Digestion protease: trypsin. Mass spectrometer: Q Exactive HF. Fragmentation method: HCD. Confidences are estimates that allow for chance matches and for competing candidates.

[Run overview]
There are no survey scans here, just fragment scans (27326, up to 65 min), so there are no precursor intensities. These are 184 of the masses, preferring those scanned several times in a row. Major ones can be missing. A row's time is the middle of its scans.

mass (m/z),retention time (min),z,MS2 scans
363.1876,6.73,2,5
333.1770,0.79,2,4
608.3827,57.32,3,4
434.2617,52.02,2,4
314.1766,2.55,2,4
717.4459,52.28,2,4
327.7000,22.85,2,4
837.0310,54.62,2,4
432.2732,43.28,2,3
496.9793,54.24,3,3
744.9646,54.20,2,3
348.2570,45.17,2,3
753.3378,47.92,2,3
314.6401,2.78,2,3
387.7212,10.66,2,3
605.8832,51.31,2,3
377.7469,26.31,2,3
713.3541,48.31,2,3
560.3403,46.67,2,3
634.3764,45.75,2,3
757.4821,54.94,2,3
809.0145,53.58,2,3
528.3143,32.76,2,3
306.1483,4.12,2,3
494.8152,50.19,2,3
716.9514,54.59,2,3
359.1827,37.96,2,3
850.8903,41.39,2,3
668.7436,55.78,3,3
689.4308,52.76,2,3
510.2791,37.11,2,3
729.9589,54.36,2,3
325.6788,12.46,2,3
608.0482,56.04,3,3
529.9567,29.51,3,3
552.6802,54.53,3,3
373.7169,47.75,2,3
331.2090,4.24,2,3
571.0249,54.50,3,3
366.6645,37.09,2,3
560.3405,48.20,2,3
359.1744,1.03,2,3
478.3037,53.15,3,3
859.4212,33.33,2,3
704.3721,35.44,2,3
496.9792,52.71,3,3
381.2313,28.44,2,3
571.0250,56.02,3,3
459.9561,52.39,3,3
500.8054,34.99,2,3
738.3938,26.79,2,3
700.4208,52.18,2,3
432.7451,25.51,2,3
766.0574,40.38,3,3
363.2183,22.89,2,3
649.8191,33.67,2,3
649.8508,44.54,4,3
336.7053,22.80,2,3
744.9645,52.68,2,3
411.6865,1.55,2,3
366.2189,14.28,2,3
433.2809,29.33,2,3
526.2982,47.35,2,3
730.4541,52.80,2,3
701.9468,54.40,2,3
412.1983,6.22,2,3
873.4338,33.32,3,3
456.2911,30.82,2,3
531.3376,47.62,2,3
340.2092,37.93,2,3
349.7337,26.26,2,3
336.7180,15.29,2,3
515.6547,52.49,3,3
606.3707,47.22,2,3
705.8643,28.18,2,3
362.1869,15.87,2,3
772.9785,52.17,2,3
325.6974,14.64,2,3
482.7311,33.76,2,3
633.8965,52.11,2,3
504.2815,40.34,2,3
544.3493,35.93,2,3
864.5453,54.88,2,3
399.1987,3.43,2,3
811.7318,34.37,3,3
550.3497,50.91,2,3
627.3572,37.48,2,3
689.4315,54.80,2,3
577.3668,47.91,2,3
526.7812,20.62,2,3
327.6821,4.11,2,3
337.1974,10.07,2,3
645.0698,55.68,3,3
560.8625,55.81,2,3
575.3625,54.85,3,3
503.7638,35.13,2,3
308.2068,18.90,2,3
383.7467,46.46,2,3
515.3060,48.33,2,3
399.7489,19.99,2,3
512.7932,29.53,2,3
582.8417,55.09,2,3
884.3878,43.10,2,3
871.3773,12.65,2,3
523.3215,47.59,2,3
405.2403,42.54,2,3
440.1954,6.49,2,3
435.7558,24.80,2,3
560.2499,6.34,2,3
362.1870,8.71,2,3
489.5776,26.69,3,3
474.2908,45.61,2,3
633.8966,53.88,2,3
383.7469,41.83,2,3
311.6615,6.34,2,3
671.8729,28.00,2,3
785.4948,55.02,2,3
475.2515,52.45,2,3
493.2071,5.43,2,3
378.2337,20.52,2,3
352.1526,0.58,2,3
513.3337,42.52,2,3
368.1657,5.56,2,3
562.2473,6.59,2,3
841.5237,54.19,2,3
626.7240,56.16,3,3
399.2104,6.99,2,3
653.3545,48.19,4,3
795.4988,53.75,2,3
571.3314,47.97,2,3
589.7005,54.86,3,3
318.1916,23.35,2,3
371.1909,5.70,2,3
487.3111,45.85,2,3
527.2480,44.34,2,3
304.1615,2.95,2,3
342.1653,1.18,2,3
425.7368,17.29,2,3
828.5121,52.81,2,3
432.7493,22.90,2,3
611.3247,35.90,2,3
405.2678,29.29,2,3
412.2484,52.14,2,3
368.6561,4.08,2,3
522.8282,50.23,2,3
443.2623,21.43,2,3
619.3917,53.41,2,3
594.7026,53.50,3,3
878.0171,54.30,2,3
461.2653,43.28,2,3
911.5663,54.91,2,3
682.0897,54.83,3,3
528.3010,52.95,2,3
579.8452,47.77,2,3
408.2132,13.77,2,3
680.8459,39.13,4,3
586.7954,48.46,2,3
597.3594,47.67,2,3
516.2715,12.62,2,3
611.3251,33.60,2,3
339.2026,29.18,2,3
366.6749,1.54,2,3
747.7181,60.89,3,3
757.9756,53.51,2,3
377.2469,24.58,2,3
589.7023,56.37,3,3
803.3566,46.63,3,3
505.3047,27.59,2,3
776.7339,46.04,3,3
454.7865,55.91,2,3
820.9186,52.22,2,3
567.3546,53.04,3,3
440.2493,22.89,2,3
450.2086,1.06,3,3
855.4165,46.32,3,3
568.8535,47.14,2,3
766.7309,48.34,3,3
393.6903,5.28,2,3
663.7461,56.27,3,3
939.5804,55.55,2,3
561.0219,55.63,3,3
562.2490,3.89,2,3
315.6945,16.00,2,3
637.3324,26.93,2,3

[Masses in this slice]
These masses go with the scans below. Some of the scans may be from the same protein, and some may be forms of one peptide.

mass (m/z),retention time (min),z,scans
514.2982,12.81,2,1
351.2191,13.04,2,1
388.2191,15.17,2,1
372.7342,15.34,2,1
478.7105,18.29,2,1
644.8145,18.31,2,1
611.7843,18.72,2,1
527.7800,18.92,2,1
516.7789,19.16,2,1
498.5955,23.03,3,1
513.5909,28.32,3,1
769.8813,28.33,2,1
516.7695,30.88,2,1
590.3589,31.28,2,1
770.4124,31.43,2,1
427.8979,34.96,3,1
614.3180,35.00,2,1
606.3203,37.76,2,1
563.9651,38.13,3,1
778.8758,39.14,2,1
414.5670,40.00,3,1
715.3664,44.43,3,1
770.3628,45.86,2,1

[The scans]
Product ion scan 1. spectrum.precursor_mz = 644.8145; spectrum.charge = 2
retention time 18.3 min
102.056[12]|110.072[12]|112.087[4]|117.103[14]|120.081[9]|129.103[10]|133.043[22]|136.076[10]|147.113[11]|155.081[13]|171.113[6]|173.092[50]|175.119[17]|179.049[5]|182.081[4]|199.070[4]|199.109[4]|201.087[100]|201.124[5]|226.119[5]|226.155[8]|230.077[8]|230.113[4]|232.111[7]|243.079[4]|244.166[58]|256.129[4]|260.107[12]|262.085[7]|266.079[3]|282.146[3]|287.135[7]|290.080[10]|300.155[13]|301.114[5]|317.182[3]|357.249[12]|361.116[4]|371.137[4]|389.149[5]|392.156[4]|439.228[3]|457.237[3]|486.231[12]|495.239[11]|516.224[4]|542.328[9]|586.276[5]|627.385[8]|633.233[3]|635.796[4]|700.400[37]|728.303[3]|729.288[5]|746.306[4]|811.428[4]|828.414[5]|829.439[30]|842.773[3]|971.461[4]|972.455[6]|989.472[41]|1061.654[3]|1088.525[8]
Best match: AEVC[Carbamidomethyl]EGTGQLPK
Confidence in the match: 99%
Peak assignments:
ion	m/z
immonium E	102.06
y1-H2O	129.10
immonium C(cam)	133.04
y1	147.11
a2	173.09
b2	201.09
y2-H2O	226.16
int. VC[Carbamidomethyl]-CO	232.11
y2	244.17
int. VC[Carbamidomethyl]	260.11
int. C[Carbamidomethyl]E-CO	262.09
b3-H2O	282.15
int. TGQ	287.14
int. C[Carbamidomethyl]E	290.08
b3	300.16
y3	357.25
int. EVC[Carbamidomethyl]-H2O	371.14
int. EVC[Carbamidomethyl]	389.15
y9-H2O 2+	486.23
y9 2+	495.24
y5	542.33
y7	700.40
b7-H2O	729.29
y8-H2O	811.43
y8	829.44
y9-H2O	971.46
y9	989.47

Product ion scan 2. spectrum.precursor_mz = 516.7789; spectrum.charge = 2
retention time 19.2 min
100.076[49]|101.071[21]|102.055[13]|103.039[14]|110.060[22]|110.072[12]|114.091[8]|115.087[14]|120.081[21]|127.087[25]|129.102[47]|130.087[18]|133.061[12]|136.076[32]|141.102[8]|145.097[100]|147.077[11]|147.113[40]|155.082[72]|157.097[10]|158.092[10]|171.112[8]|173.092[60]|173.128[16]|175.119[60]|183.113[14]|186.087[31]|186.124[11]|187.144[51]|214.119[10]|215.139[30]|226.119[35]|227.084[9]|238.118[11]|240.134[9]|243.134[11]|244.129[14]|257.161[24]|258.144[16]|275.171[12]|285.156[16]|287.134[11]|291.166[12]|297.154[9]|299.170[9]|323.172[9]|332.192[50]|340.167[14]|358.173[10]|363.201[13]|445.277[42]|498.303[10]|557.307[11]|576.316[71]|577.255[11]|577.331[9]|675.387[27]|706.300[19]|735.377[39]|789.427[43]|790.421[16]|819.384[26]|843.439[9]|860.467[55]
Best match: ATANVMLGQK
Confidence in the match: 99%
Peak assignments:
ion	m/z
immonium Q	101.07
y1-H2O	129.10
y1-NH3	130.09
a2	145.10
y1	147.11
b2-H2O	155.08
int. AN-CO	158.09
int. LG	171.11
b2	173.09
int. AN	186.09
int. NV-CO	186.12
int. NV	214.12
b3-H2O	226.12
b3	244.13
y2-H2O	257.16
y2-NH3	258.14
y2	275.17
int. ANV	285.16
int. TAN	287.13
int. LGQ	299.17
y3	332.19
b4	358.17
y4	445.28
y5	576.32
y6	675.39
y7	789.43
y8-NH3	843.44
y8	860.47

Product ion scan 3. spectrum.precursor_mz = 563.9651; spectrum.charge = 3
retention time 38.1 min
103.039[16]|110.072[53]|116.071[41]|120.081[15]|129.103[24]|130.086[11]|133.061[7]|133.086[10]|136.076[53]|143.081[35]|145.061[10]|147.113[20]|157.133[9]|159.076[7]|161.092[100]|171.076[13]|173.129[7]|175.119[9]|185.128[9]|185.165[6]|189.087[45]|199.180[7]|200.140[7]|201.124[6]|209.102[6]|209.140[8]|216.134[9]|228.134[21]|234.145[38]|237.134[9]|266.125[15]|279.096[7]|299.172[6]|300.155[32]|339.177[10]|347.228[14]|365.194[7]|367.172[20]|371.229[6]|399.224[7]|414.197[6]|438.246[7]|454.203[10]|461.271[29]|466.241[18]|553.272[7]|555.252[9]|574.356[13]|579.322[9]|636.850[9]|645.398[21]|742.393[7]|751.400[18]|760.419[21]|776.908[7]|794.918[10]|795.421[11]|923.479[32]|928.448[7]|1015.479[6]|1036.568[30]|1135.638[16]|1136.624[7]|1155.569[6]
Best match: TSTGAHVLYDAINLSK
Confidence in the match: 99%
Peak assignments:
ion	m/z
immonium H	110.07
y1-H2O	129.10
y1-NH3	130.09
immonium Y	136.08
y1	147.11
int. AI-CO	157.13
int. TG	159.08
a2	161.09
b2-H2O	171.08
int. LS-CO	173.13
int. AI	185.13
b2	189.09
int. IN-CO	200.14
int. LS	201.12
int. AH	209.10
int. HV-CO	209.14
y2-H2O	216.13
int. IN	228.13
y2	234.15
int. HV	237.13
int. GAH	266.13
int. YD	279.10
int. AIN	299.17
int. DAI	300.16
y3	347.23
int. GAHV	365.19
int. TGAH	367.17
int. DAIN	414.20
y4	461.27
b6	555.25
y5	574.36
y11 2+	636.85
y6	645.40
y14-H2O 2+	742.39
y14 2+	751.40
y7	760.42
y15 2+	794.92
y15 2+ isotope	795.42
y8	923.48
y9	1036.57
y10	1135.64

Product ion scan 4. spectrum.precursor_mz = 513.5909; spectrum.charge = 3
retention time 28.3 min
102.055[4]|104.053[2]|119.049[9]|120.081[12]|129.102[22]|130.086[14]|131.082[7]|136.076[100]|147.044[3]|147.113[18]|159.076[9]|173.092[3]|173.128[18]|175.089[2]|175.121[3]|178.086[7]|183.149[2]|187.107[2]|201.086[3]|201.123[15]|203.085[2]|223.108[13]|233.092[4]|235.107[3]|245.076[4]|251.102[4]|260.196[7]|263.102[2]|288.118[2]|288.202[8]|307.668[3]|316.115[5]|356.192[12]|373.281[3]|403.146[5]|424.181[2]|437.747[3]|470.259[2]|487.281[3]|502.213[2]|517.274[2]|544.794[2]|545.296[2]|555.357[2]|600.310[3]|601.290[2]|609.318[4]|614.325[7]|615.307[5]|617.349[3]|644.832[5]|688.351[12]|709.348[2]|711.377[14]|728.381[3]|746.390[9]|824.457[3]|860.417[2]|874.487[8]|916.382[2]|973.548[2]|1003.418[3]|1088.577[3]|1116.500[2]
Best match: YSAEDVKEEDILK
Confidence in the match: 99%
Peak assignments:
ion	m/z
immonium E	102.06
y1-H2O	129.10
y1-NH3	130.09
int. SA-CO	131.08
immonium Y	136.08
y1	147.11
int. SA	159.08
int. AE-CO	173.09
int. AE	201.09
a2	223.11
b2-H2O	233.09
int. ED	245.08
b2	251.10
y2	260.20
int. SAE	288.12
int. AED	316.12
y3	373.28
int. SAED	403.15
y7 2+	437.75
y8 2+	487.28
int. KEED	502.21
y9 2+	544.79
y9 2+ isotope	545.30
y10-H2O 2+	600.31
y10 2+	609.32
y5	617.35
y11 2+	644.83
y12 2+	688.35
y6-H2O	728.38
y6	746.39
y7	874.49
y8	973.55
y9	1088.58

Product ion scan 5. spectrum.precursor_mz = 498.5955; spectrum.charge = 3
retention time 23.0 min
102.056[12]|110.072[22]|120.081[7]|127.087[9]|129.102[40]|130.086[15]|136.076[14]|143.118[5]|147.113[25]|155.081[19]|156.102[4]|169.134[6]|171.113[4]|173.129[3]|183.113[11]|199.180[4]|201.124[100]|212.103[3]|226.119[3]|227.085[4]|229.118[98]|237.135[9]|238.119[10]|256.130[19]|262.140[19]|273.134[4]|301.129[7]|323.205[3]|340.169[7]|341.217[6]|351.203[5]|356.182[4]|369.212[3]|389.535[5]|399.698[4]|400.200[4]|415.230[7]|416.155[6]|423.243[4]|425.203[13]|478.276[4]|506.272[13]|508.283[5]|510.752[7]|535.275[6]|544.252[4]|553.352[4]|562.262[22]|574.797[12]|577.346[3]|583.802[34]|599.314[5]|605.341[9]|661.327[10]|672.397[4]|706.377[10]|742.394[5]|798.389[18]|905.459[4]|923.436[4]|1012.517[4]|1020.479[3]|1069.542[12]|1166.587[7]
Best match: VEVPGTIHVHYDK
Confidence in the match: 99%
Peak assignments:
ion	m/z
immonium E	102.06
immonium H	110.07
int. PG-CO	127.09
y1-H2O	129.10
y1-NH3	130.09
immonium Y	136.08
y1	147.11
int. PG	155.08
a2	201.12
b2	229.12
int. HV	237.14
int. PGT-H2O	238.12
int. PGT	256.13
y2	262.14
int. HY-CO	273.13
int. HY	301.13
int. PGTI	369.21
y10 3+	389.54
y6 2+	399.70
int. VHY	400.20
int. HYD	416.16
y3	425.20
int. PGTIH	506.27
y9 2+	535.28
y4-H2O	544.25
y4	562.26
y10-H2O 2+	574.80
y10 2+	583.80
int. PGTIHV	605.34
y5	661.33
y6	798.39
y8	1012.52
y9	1069.54
y10	1166.59

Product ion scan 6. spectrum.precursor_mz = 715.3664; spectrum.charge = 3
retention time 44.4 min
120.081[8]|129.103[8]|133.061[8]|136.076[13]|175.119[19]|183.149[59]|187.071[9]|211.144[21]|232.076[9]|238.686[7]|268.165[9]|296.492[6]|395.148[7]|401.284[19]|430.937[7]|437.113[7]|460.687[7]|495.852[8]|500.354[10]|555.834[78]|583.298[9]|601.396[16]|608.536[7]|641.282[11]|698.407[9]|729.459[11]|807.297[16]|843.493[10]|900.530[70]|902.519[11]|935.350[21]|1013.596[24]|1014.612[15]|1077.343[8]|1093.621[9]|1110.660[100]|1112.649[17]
Best match: AC[Carbamidomethyl]EM[Oxidation]LADAGVPLGNQTVLLR
Confidence in the match: 99%
Peak assignments:
ion	m/z
y1	175.12
int. PL-CO	183.15
int. AD	187.07
int. PL	211.14
b2	232.08
int. PLG	268.17
y3	401.28
int. C[Carbamidomethyl]EM[Oxidation]	437.11
y4	500.35
y10 2+	555.83
y5	601.40
y6	729.46
b7	807.30
y7	843.49
y8	900.53
b9	935.35
y9	1013.60
y10-NH3	1093.62
y10	1110.66

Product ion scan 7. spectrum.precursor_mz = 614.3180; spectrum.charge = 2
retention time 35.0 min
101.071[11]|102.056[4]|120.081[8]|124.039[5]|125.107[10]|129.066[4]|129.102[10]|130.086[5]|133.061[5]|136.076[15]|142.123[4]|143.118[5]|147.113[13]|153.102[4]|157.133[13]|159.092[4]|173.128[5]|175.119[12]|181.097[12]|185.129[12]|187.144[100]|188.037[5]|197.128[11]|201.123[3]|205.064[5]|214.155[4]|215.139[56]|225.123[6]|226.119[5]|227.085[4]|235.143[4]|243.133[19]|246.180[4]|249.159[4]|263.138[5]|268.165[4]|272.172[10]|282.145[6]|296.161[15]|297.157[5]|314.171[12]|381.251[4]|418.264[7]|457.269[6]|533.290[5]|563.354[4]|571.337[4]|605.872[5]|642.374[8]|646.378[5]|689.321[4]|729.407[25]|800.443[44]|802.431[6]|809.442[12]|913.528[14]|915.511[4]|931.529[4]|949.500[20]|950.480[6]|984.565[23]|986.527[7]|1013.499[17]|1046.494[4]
Best match: TIGM[Oxidation]YLDTAVK
Confidence in the match: 99%
Peak assignments:
ion	m/z
y1-H2O	129.10
y1-NH3	130.09
immonium Y	136.08
y1	147.11
a2	187.14
b2-H2O	197.13
b2	215.14
y2	246.18
y4	418.26
y5	533.29
y6	646.38
y7	809.44
y9-CH4SO	949.50
y9	1013.50

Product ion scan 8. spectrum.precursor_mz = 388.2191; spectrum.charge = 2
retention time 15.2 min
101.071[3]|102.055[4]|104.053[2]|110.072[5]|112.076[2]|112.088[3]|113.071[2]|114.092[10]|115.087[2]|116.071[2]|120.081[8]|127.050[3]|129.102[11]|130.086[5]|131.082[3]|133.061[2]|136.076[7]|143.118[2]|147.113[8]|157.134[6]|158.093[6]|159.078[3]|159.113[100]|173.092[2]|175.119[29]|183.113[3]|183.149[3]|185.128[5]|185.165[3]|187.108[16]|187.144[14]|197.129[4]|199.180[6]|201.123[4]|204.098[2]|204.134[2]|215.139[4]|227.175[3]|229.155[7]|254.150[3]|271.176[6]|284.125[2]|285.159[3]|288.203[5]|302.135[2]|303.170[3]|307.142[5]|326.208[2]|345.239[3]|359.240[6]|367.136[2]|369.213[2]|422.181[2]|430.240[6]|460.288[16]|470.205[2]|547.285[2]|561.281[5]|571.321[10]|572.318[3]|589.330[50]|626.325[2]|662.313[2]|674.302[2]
Best match: SVETALR
Confidence in the match: 95%
Peak assignments:
ion	m/z
immonium E	102.06
immonium R-NH3	112.09
int. AL-CO	157.13
y1-NH3	158.09
a2	159.11
int. TA	173.09
y1	175.12
int. AL	185.13
b2	187.11
y2-NH3	271.18
int. ETA-H2O	284.13
y2	288.20
int. ETA	302.14
y3	359.24
y4	460.29
y5-H2O	571.32
y5	589.33

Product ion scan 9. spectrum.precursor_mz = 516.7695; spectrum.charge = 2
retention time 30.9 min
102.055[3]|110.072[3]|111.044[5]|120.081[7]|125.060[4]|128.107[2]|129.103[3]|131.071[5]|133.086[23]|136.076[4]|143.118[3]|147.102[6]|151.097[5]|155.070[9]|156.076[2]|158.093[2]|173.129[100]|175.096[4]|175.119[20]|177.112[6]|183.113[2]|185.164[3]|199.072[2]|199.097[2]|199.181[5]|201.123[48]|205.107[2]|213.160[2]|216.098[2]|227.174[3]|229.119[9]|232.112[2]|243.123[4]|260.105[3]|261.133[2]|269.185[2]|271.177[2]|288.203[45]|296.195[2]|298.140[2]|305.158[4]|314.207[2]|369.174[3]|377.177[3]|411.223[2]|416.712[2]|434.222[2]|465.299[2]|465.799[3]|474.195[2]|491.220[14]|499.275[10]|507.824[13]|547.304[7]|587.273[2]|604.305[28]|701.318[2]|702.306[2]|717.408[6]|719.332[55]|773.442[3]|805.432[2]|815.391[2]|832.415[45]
Best match: SLIDLNSDR
Confidence in the match: 99%
Peak assignments:
ion	m/z
y1-NH3	158.09
a2	173.13
y1	175.12
b2-H2O	183.11
int. LI-CO	199.18
b2	201.12
int. LI	227.17
int. ID	229.12
b3-H2O	296.20
b3	314.21
y3	377.18
b4-H2O	411.22
y7 2+	416.71
y4-NH3	474.20
y4	491.22
y5-NH3	587.27
y5	604.31
y6-H2O	701.32
y6-NH3	702.31
y6	719.33
y7-NH3	815.39
y7	832.42

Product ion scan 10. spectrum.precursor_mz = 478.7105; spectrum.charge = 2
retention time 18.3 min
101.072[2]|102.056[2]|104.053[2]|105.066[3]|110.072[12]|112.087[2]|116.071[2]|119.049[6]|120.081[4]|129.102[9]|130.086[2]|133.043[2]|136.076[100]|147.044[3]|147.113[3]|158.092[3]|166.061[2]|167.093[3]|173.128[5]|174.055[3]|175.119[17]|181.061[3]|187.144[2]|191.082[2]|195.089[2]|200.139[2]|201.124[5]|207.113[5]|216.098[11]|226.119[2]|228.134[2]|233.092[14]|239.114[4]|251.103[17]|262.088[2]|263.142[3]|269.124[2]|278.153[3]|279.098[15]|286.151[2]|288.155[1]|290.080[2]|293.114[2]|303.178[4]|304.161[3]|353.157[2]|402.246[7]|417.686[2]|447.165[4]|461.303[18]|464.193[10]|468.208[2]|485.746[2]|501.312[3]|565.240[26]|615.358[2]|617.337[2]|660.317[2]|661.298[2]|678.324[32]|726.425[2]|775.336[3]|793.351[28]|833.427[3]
Best match: YDLTC[Carbamidomethyl]ER
Confidence in the match: 99%
Peak assignments:
ion	m/z
immonium E	102.06
immonium R-NH3	112.09
immonium C(cam)	133.04
immonium Y	136.08
y1-NH3	158.09
y1	175.12
a2	251.10
b2	279.10
y2-H2O	286.15
int. C[Carbamidomethyl]E	290.08
y2	304.16
y3-NH3	447.17
y3	464.19
y4	565.24
y5-H2O	660.32
y5-NH3	661.30
y5	678.32
y6-H2O	775.34
y6	793.35

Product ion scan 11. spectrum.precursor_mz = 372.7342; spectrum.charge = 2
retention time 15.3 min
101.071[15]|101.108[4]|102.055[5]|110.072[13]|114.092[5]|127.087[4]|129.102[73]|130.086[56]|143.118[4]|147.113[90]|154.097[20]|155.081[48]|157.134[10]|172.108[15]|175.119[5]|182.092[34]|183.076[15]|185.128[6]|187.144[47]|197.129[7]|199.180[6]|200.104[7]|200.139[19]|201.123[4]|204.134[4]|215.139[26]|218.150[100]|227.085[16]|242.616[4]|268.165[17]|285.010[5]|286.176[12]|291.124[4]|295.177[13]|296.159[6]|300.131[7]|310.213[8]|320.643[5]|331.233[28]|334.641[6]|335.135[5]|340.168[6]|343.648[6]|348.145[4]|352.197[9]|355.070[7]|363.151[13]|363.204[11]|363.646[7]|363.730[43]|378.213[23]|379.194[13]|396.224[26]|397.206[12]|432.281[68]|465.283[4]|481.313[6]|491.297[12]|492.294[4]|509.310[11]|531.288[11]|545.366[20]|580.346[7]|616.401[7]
Best match: QAITIAK
Confidence in the match: 99%
Peak assignments:
ion	m/z
a1	101.07
immonium K	101.11
y1-H2O	129.10
y1-NH3	130.09
y1	147.11
int. AI-CO	157.13
a2	172.11
b2-H2O	182.09
b2-NH3	183.08
int. AI	185.13
int. IT-CO	187.14
int. IT-H2O	197.13
b2	200.10
y2-H2O	200.14
y2-NH3	201.12
int. IT	215.14
y2	218.15
int. AIT-H2O	268.17
int. AIT	286.18
b3-H2O	295.18
b3-NH3	296.16
y3	331.23
precursor-H2O 2+	363.73
b4-H2O	396.22
b4-NH3	397.21
y4	432.28
b5-H2O	509.31
y5	545.37
b6-H2O	580.35
y6	616.40

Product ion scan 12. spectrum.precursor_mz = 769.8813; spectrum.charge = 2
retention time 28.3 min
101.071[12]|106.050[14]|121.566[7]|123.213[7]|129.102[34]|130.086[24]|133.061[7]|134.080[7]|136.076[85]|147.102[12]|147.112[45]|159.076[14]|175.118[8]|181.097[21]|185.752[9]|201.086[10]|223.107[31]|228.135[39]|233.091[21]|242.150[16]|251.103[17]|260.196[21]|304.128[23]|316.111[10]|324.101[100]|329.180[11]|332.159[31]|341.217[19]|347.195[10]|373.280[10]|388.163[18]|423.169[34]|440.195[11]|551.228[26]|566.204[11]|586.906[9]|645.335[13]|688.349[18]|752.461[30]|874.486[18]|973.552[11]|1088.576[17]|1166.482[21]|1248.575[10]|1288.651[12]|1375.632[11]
The same neutral mass as scan 4, at another charge and at about the same time. The peaks in common include scan 4's b2, y1, y2, y3, y7, y8, y9 and y12 2+.
Best match: YSAEDVKEEDILK
Confidence in the match: 99%
Peak assignments:
ion	m/z
y1-H2O	129.10
y1-NH3	130.09
immonium Y	136.08
y1	147.11
int. SA	159.08
int. AE	201.09
a2	223.11
b2-H2O	233.09
b2	251.10
y2	260.20
b3-H2O	304.13
int. AED	316.11
y3	373.28
b5	566.20
y12 2+	688.35
y7	874.49
y8	973.55
y9	1088.58
b10	1166.48
y11	1288.65
b12-NH3	1375.63

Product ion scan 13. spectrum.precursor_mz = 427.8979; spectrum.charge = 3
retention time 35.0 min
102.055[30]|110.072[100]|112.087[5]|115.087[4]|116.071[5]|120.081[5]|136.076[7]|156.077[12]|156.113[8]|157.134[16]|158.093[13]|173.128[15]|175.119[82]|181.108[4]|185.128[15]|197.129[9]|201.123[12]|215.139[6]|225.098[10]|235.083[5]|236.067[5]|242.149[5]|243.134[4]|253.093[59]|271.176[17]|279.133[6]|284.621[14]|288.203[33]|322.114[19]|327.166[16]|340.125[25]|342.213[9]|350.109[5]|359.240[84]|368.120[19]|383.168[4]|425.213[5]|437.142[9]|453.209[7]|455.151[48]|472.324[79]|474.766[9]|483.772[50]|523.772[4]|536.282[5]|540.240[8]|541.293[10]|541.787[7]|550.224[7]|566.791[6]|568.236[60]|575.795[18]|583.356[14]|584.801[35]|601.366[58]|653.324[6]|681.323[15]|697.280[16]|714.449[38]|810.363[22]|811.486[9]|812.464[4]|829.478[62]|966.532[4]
Best match: LSDHDIELALR
Confidence in the match: 99%
Peak assignments:
ion	m/z
immonium E	102.06
immonium H	110.07
immonium R-NH3	112.09
int. LA-CO	157.13
y1-NH3	158.09
a2	173.13
y1	175.12
int. LA	185.13
b2	201.12
int. IE-CO	215.14
int. DH-CO	225.10
int. IE	243.13
int. DH	253.09
y2-NH3	271.18
b5 2+	284.62
y2	288.20
int. SDH-H2O	322.11
int. SDH	340.13
y3-NH3	342.21
y3	359.24
int. DHD	368.12
a4	425.21
b4	453.21
int. SDHD	455.15
y4	472.32
y8-H2O 2+	474.77
y8 2+	483.77
a5	540.24
b5-H2O	550.22
b5	568.24
y10-H2O 2+	575.80
y5-H2O	583.36
y10 2+	584.80
y5	601.37
a6	653.32
b6	681.32
y6	714.45
b7	810.36
y7	829.48
y8	966.53

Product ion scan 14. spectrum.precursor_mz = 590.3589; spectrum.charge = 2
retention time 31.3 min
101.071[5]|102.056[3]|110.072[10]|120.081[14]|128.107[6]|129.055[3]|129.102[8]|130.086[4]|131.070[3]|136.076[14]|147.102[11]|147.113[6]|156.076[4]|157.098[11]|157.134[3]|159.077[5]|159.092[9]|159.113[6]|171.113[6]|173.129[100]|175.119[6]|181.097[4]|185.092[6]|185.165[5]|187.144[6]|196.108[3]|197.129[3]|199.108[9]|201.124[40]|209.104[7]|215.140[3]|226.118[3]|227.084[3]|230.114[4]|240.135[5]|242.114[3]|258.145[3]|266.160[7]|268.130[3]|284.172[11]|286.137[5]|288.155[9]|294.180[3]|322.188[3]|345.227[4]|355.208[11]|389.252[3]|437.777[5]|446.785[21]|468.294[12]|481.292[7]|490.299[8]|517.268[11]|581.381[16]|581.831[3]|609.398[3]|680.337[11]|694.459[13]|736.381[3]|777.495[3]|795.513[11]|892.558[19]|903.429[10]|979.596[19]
Best match: SISPTILIAHK
Confidence in the match: 99%
Peak assignments:
ion	m/z
immonium H	110.07
y1-H2O	129.10
y1-NH3	130.09
y1	147.11
int. SP-CO	157.10
int. PT-CO	171.11
a2	173.13
int. PT-H2O	181.10
int. SP	185.09
int. TI-CO	187.14
int. TI-H2O	197.13
int. PT	199.11
b2	201.12
int. AH	209.10
int. TI	215.14
y2-H2O	266.16
y2	284.17
b3	288.16
int. IAH	322.19
y3	355.21
y7-H2O 2+	389.25
y8-H2O 2+	437.78
y8 2+	446.79
y4	468.29
y9-H2O 2+	481.29
y9 2+	490.30
y5	581.38
int. PTILIA	609.40
y6	694.46
y7-H2O	777.50
y7	795.51
y8	892.56
y9	979.60

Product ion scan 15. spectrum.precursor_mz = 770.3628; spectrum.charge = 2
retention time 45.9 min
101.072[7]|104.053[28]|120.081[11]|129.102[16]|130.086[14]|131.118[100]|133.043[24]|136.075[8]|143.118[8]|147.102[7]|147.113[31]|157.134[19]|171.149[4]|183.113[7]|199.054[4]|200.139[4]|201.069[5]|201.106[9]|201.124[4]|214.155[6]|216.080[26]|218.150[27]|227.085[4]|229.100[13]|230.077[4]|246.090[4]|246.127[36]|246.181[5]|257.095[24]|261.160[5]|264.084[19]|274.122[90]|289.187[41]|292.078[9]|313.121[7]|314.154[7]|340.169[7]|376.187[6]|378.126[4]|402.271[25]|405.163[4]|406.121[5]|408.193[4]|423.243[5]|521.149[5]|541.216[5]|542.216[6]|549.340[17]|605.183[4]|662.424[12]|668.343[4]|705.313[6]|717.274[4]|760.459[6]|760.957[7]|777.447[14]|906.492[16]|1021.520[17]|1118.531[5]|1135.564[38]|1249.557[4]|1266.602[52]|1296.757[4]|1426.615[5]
Best match: LC[Carbamidomethyl]MNDEDLFLAAK
Confidence in the match: 99%
Peak assignments:
ion	m/z
immonium M	104.05
immonium F	120.08
y1-H2O	129.10
y1-NH3	130.09
immonium C(cam)	133.04
y1	147.11
y2-H2O	200.14
y2-NH3	201.12
y2	218.15
int. ND	230.08
int. MN	246.09
a2	246.13
int. LF	261.16
int. C[Carbamidomethyl]M-CO	264.08
b2	274.12
y3	289.19
int. C[Carbamidomethyl]M	292.08
int. DLF	376.19
y4	402.27
b3	405.16
int. C[Carbamidomethyl]MN	406.12
int. C[Carbamidomethyl]MND	521.15
y5	549.34
y6	662.42
y12-NH3 2+	705.31
y7	777.45
y8	906.49
y9	1021.52
y10-NH3	1118.53
y10	1135.56
y11	1266.60

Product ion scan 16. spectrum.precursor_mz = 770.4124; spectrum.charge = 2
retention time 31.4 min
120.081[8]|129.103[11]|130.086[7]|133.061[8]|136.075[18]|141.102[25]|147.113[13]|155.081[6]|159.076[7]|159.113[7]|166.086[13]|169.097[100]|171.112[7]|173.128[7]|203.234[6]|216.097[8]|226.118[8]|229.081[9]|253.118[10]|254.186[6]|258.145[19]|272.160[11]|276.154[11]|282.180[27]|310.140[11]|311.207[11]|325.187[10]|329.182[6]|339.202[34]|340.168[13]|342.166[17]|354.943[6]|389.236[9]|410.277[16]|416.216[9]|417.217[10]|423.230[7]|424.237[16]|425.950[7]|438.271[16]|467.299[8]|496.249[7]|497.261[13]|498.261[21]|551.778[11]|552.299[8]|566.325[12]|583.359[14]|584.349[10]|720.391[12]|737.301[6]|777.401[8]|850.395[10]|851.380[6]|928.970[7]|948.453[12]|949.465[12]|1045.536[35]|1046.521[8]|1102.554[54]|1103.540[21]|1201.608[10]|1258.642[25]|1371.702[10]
Best match: PAIGVGPGNGPAYIEK
Confidence in the match: 99%
Peak assignments:
ion	m/z
y1-H2O	129.10
y1-NH3	130.09
immonium Y	136.08
a2	141.10
y1	147.11
int. GP	155.08
b2	169.10
int. IG	171.11
int. GPA	226.12
a3	254.19
y2-H2O	258.15
y2	276.15
b3	282.18
a4	311.21
b4	339.20
y3	389.24
a5	410.28
b5	438.27
y11 2+	551.78
y4	552.30
y6	720.39
y7	777.40
y10	1045.54
y11	1102.55
y12	1201.61
y13	1258.64
y14	1371.70

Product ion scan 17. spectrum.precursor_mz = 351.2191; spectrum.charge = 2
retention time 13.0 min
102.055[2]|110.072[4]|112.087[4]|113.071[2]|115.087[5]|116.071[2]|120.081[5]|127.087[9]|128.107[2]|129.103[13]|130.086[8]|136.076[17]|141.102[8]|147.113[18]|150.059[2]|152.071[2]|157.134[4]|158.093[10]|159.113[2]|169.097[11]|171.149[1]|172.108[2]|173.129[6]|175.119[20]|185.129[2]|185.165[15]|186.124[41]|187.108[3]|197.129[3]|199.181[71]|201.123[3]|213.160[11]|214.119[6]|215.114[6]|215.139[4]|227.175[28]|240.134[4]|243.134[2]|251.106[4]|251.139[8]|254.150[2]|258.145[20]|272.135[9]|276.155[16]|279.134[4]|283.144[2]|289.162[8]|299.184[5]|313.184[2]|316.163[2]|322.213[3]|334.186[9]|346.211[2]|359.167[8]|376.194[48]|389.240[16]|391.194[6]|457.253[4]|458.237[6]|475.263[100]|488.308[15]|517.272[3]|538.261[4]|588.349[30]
Best match: ILVSGGR
Confidence in the match: 99%
Peak assignments:
ion	m/z
immonium R-NH3	112.09
y1-NH3	158.09
int. VS-CO	159.11
int. VS-H2O	169.10
y1	175.12
int. LV-CO	185.17
int. VS	187.11
a2	199.18
int. LV	213.16
y2-NH3	215.11
b2	227.18
y3-NH3	272.14
y3	289.16
y4-NH3	359.17
y4	376.19
y5-H2O	457.25
y5-NH3	458.24
y5	475.26
y6	588.35

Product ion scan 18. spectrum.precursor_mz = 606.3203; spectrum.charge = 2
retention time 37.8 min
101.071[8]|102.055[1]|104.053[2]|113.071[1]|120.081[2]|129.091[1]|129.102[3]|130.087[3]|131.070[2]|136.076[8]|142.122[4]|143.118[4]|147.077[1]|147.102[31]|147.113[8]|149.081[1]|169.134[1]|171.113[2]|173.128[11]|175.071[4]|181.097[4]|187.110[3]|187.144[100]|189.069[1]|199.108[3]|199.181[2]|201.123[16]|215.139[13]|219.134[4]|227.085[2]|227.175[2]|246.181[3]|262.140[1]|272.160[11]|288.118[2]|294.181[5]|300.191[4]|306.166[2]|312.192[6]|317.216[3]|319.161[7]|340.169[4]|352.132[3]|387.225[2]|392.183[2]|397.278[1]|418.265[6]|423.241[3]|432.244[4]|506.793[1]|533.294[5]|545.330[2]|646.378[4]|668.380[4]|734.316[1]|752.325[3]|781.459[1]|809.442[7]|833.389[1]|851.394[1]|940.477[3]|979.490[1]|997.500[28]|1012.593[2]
Relative to scan 7, the neutral mass is about 16.00 Da lighter. The peaks in common include scan 7's b2, y1, y2, y4, y5, y6 and y7. Shifted by that mass: scan 7's y9 to 997.50.
Best match: TIGMYLDTAVK
Confidence in the match: 99%
Peak assignments:
ion	m/z
immonium M	104.05
y1-H2O	129.10
y1-NH3	130.09
immonium Y	136.08
int. IG-CO	143.12
y1	147.11
int. IG	171.11
a2	187.14
int. GM	189.07
b2	215.14
y2	246.18
b3	272.16
int. DTA	288.12
y3-NH3	300.19
y3	317.22
int. GMY	352.13
int. YLD	392.18
y4	418.27
y5	533.29
y6	646.38
y7	809.44
y8	940.48
y9-H2O	979.49
y9	997.50

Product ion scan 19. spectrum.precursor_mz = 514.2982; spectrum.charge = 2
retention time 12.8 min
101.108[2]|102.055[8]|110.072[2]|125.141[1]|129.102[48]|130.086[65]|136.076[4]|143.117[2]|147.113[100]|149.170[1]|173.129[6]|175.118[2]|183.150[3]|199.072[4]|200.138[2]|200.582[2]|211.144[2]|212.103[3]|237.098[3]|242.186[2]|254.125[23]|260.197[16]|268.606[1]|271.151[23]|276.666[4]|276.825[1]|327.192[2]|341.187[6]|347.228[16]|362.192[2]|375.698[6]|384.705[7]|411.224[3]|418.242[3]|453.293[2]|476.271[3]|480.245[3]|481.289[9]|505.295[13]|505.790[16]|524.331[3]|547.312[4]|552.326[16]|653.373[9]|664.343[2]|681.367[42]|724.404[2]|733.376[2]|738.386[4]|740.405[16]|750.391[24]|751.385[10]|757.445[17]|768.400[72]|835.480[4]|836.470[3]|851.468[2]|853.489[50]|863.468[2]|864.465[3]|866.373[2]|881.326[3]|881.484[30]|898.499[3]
Best match: NRPLAESIK
Confidence in the match: 99%
Peak assignments:
ion	m/z
immonium K	101.11
immonium E	102.06
y1-H2O	129.10
y1-NH3	130.09
y1	147.11
int. PL-CO	183.15
int. PL	211.14
y2-H2O	242.19
b2-NH3	254.13
y2	260.20
b2	271.15
b5 2+	276.67
b6 2+	341.19
y3	347.23
b7-H2O 2+	375.70
b7 2+	384.71
int. PLAE	411.22
a4	453.29
y4	476.27
b4	481.29
precursor-H2O 2+	505.30
precursor-NH3 2+	505.79
a5	524.33
y5	547.31
b5	552.33
a6	653.37
b6-NH3	664.34
b6	681.37
a7	740.41
b7-H2O	750.39
y7	757.45
b7	768.40
a8	853.49
b8-H2O	863.47
b8-NH3	864.47
b8	881.48

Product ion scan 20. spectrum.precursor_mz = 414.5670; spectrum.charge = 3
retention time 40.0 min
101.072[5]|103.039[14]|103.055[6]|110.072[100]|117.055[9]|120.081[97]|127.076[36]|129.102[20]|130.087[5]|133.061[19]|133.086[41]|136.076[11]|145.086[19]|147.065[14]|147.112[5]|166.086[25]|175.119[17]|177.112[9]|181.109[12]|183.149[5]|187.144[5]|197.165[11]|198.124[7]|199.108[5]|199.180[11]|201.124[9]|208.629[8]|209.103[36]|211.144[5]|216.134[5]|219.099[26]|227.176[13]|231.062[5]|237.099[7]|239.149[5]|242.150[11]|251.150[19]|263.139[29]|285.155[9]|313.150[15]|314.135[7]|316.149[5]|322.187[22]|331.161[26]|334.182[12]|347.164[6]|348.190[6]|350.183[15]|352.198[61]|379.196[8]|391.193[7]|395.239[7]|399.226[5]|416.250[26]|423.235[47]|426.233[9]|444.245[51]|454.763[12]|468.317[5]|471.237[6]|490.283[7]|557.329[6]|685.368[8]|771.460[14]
Best match: KSDIITLHAPF
Confidence in the match: 99%
Peak assignments:
ion	m/z
immonium H	110.07
immonium F	120.08
y1	166.09
int. HA-CO	181.11
b2-H2O	198.12
b2-NH3	199.11
int. II-CO	199.18
int. HA	209.10
b2	216.13
int. II	227.18
int. LH	251.15
y2	263.14
b3-H2O	313.15
b3-NH3	314.14
int. SDI	316.15
int. LHA	322.19
b3	331.16
int. TLH	352.20
a4	416.25
int. TLHA	423.24
b4-H2O	426.23
b4	444.25
b8 2+	454.76
y4	471.24
b9 2+	490.28
b5	557.33
y6	685.37
b7	771.46

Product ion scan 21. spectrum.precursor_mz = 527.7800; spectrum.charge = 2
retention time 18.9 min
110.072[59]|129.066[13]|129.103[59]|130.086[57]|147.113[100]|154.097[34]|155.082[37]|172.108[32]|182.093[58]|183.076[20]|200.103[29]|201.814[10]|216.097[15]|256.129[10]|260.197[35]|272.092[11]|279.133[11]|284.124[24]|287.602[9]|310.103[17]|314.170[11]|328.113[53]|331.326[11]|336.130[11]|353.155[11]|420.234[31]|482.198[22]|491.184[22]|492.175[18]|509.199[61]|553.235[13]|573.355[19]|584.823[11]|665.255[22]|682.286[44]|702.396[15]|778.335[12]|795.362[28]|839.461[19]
Best match: TNHEAELIK
Confidence in the match: 99%
Peak assignments:
ion	m/z
immonium H	110.07
y1-H2O	129.10
y1-NH3	130.09
y1	147.11
b2	216.10
y2	260.20
int. AEL	314.17
b3-NH3	336.13
b3	353.16
y7 2+	420.23
b4	482.20
b5	553.24
y5	573.36
b6-NH3	665.26
b6	682.29
y6	702.40
b7-NH3	778.34
b7	795.36
y7	839.46

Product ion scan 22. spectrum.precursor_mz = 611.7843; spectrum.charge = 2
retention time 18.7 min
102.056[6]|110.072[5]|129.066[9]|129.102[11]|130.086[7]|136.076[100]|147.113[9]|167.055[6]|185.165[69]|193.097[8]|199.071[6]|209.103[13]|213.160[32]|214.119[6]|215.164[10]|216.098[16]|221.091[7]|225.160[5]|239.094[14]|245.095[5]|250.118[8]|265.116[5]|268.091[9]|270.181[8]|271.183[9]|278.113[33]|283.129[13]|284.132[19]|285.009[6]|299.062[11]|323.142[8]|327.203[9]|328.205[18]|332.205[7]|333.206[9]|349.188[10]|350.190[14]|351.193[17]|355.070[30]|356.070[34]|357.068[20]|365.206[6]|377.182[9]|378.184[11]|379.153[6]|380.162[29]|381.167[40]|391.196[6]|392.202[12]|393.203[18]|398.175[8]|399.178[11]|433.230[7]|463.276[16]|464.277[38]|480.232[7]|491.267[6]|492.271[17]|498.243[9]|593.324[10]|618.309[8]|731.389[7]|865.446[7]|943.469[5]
Best match: TNEM[Oxidation]IDNLEK
Confidence in the match: 90%
Peak assignments:
ion	m/z
immonium E	102.06
y1-H2O	129.10
y1-NH3	130.09
y1	147.11
b2-NH3	199.07
b2	216.10
y5	618.31
y6	731.39
y8-CH4SO	943.47

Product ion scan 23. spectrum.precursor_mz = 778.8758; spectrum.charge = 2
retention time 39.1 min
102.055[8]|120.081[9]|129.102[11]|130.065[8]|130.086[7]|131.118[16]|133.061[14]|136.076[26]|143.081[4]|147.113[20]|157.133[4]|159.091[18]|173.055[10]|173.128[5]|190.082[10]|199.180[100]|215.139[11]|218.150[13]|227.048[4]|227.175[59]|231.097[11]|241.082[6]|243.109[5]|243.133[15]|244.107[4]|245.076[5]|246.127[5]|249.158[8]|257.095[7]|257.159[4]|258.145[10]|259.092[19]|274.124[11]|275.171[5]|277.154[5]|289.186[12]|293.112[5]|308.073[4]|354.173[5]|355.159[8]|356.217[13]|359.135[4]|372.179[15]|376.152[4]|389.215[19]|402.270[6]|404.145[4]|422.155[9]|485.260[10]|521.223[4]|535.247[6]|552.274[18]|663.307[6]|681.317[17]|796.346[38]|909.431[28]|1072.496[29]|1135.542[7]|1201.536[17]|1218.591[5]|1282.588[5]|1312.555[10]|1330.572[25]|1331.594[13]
Best match: LLEEYIDEYNQK
Confidence in the match: 99%
Peak assignments:
ion	m/z
immonium E	102.06
y1-H2O	129.10
y1-NH3	130.09
immonium Y	136.08
y1	147.11
a2	199.18
int. LE-CO	215.14
b2	227.18
int. EE-CO	231.10
int. EE-H2O	241.08
int. NQ	243.11
int. LE	243.13
int. DE	245.08
int. YI-CO	249.16
y2-H2O	257.16
y2-NH3	258.15
int. EE	259.09
y2	275.17
int. YI	277.15
int. EY	293.11
b3	356.22
y3	389.22
int. EEY-H2O	404.15
int. EEY	422.16
b4	485.26
int. EYID	521.22
y4-NH3	535.25
y4	552.27
y5-H2O	663.31
y5	681.32
y6	796.35
y7	909.43
y8	1072.50
y9	1201.54
b10	1282.59
y10-H2O	1312.56
y10	1330.57

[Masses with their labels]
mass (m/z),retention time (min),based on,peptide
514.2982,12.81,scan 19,NRPLAESIK
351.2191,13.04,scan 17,ILVSGGR
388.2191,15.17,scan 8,SVETALR
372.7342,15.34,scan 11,QAITIAK
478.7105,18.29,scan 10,YDLTC[Carbamidomethyl]ER
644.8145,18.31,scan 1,AEVC[Carbamidomethyl]EGTGQLPK
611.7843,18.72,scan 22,TNEM[Oxidation]IDNLEK
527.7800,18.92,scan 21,TNHEAELIK
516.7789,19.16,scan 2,ATANVMLGQK
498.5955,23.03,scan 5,VEVPGTIHVHYDK
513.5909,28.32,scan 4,YSAEDVKEEDILK
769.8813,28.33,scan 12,YSAEDVKEEDILK
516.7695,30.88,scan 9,SLIDLNSDR
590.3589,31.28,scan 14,SISPTILIAHK
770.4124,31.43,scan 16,PAIGVGPGNGPAYIEK
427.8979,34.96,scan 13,LSDHDIELALR
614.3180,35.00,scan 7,TIGM[Oxidation]YLDTAVK
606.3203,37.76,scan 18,TIGMYLDTAVK
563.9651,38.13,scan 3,TSTGAHVLYDAINLSK
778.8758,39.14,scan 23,LLEEYIDEYNQK
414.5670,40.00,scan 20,KSDIITLHAPF
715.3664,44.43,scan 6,AC[Carbamidomethyl]EM[Oxidation]LADAGVPLGNQTVLLR
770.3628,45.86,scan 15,LC[Carbamidomethyl]MNDEDLFLAAK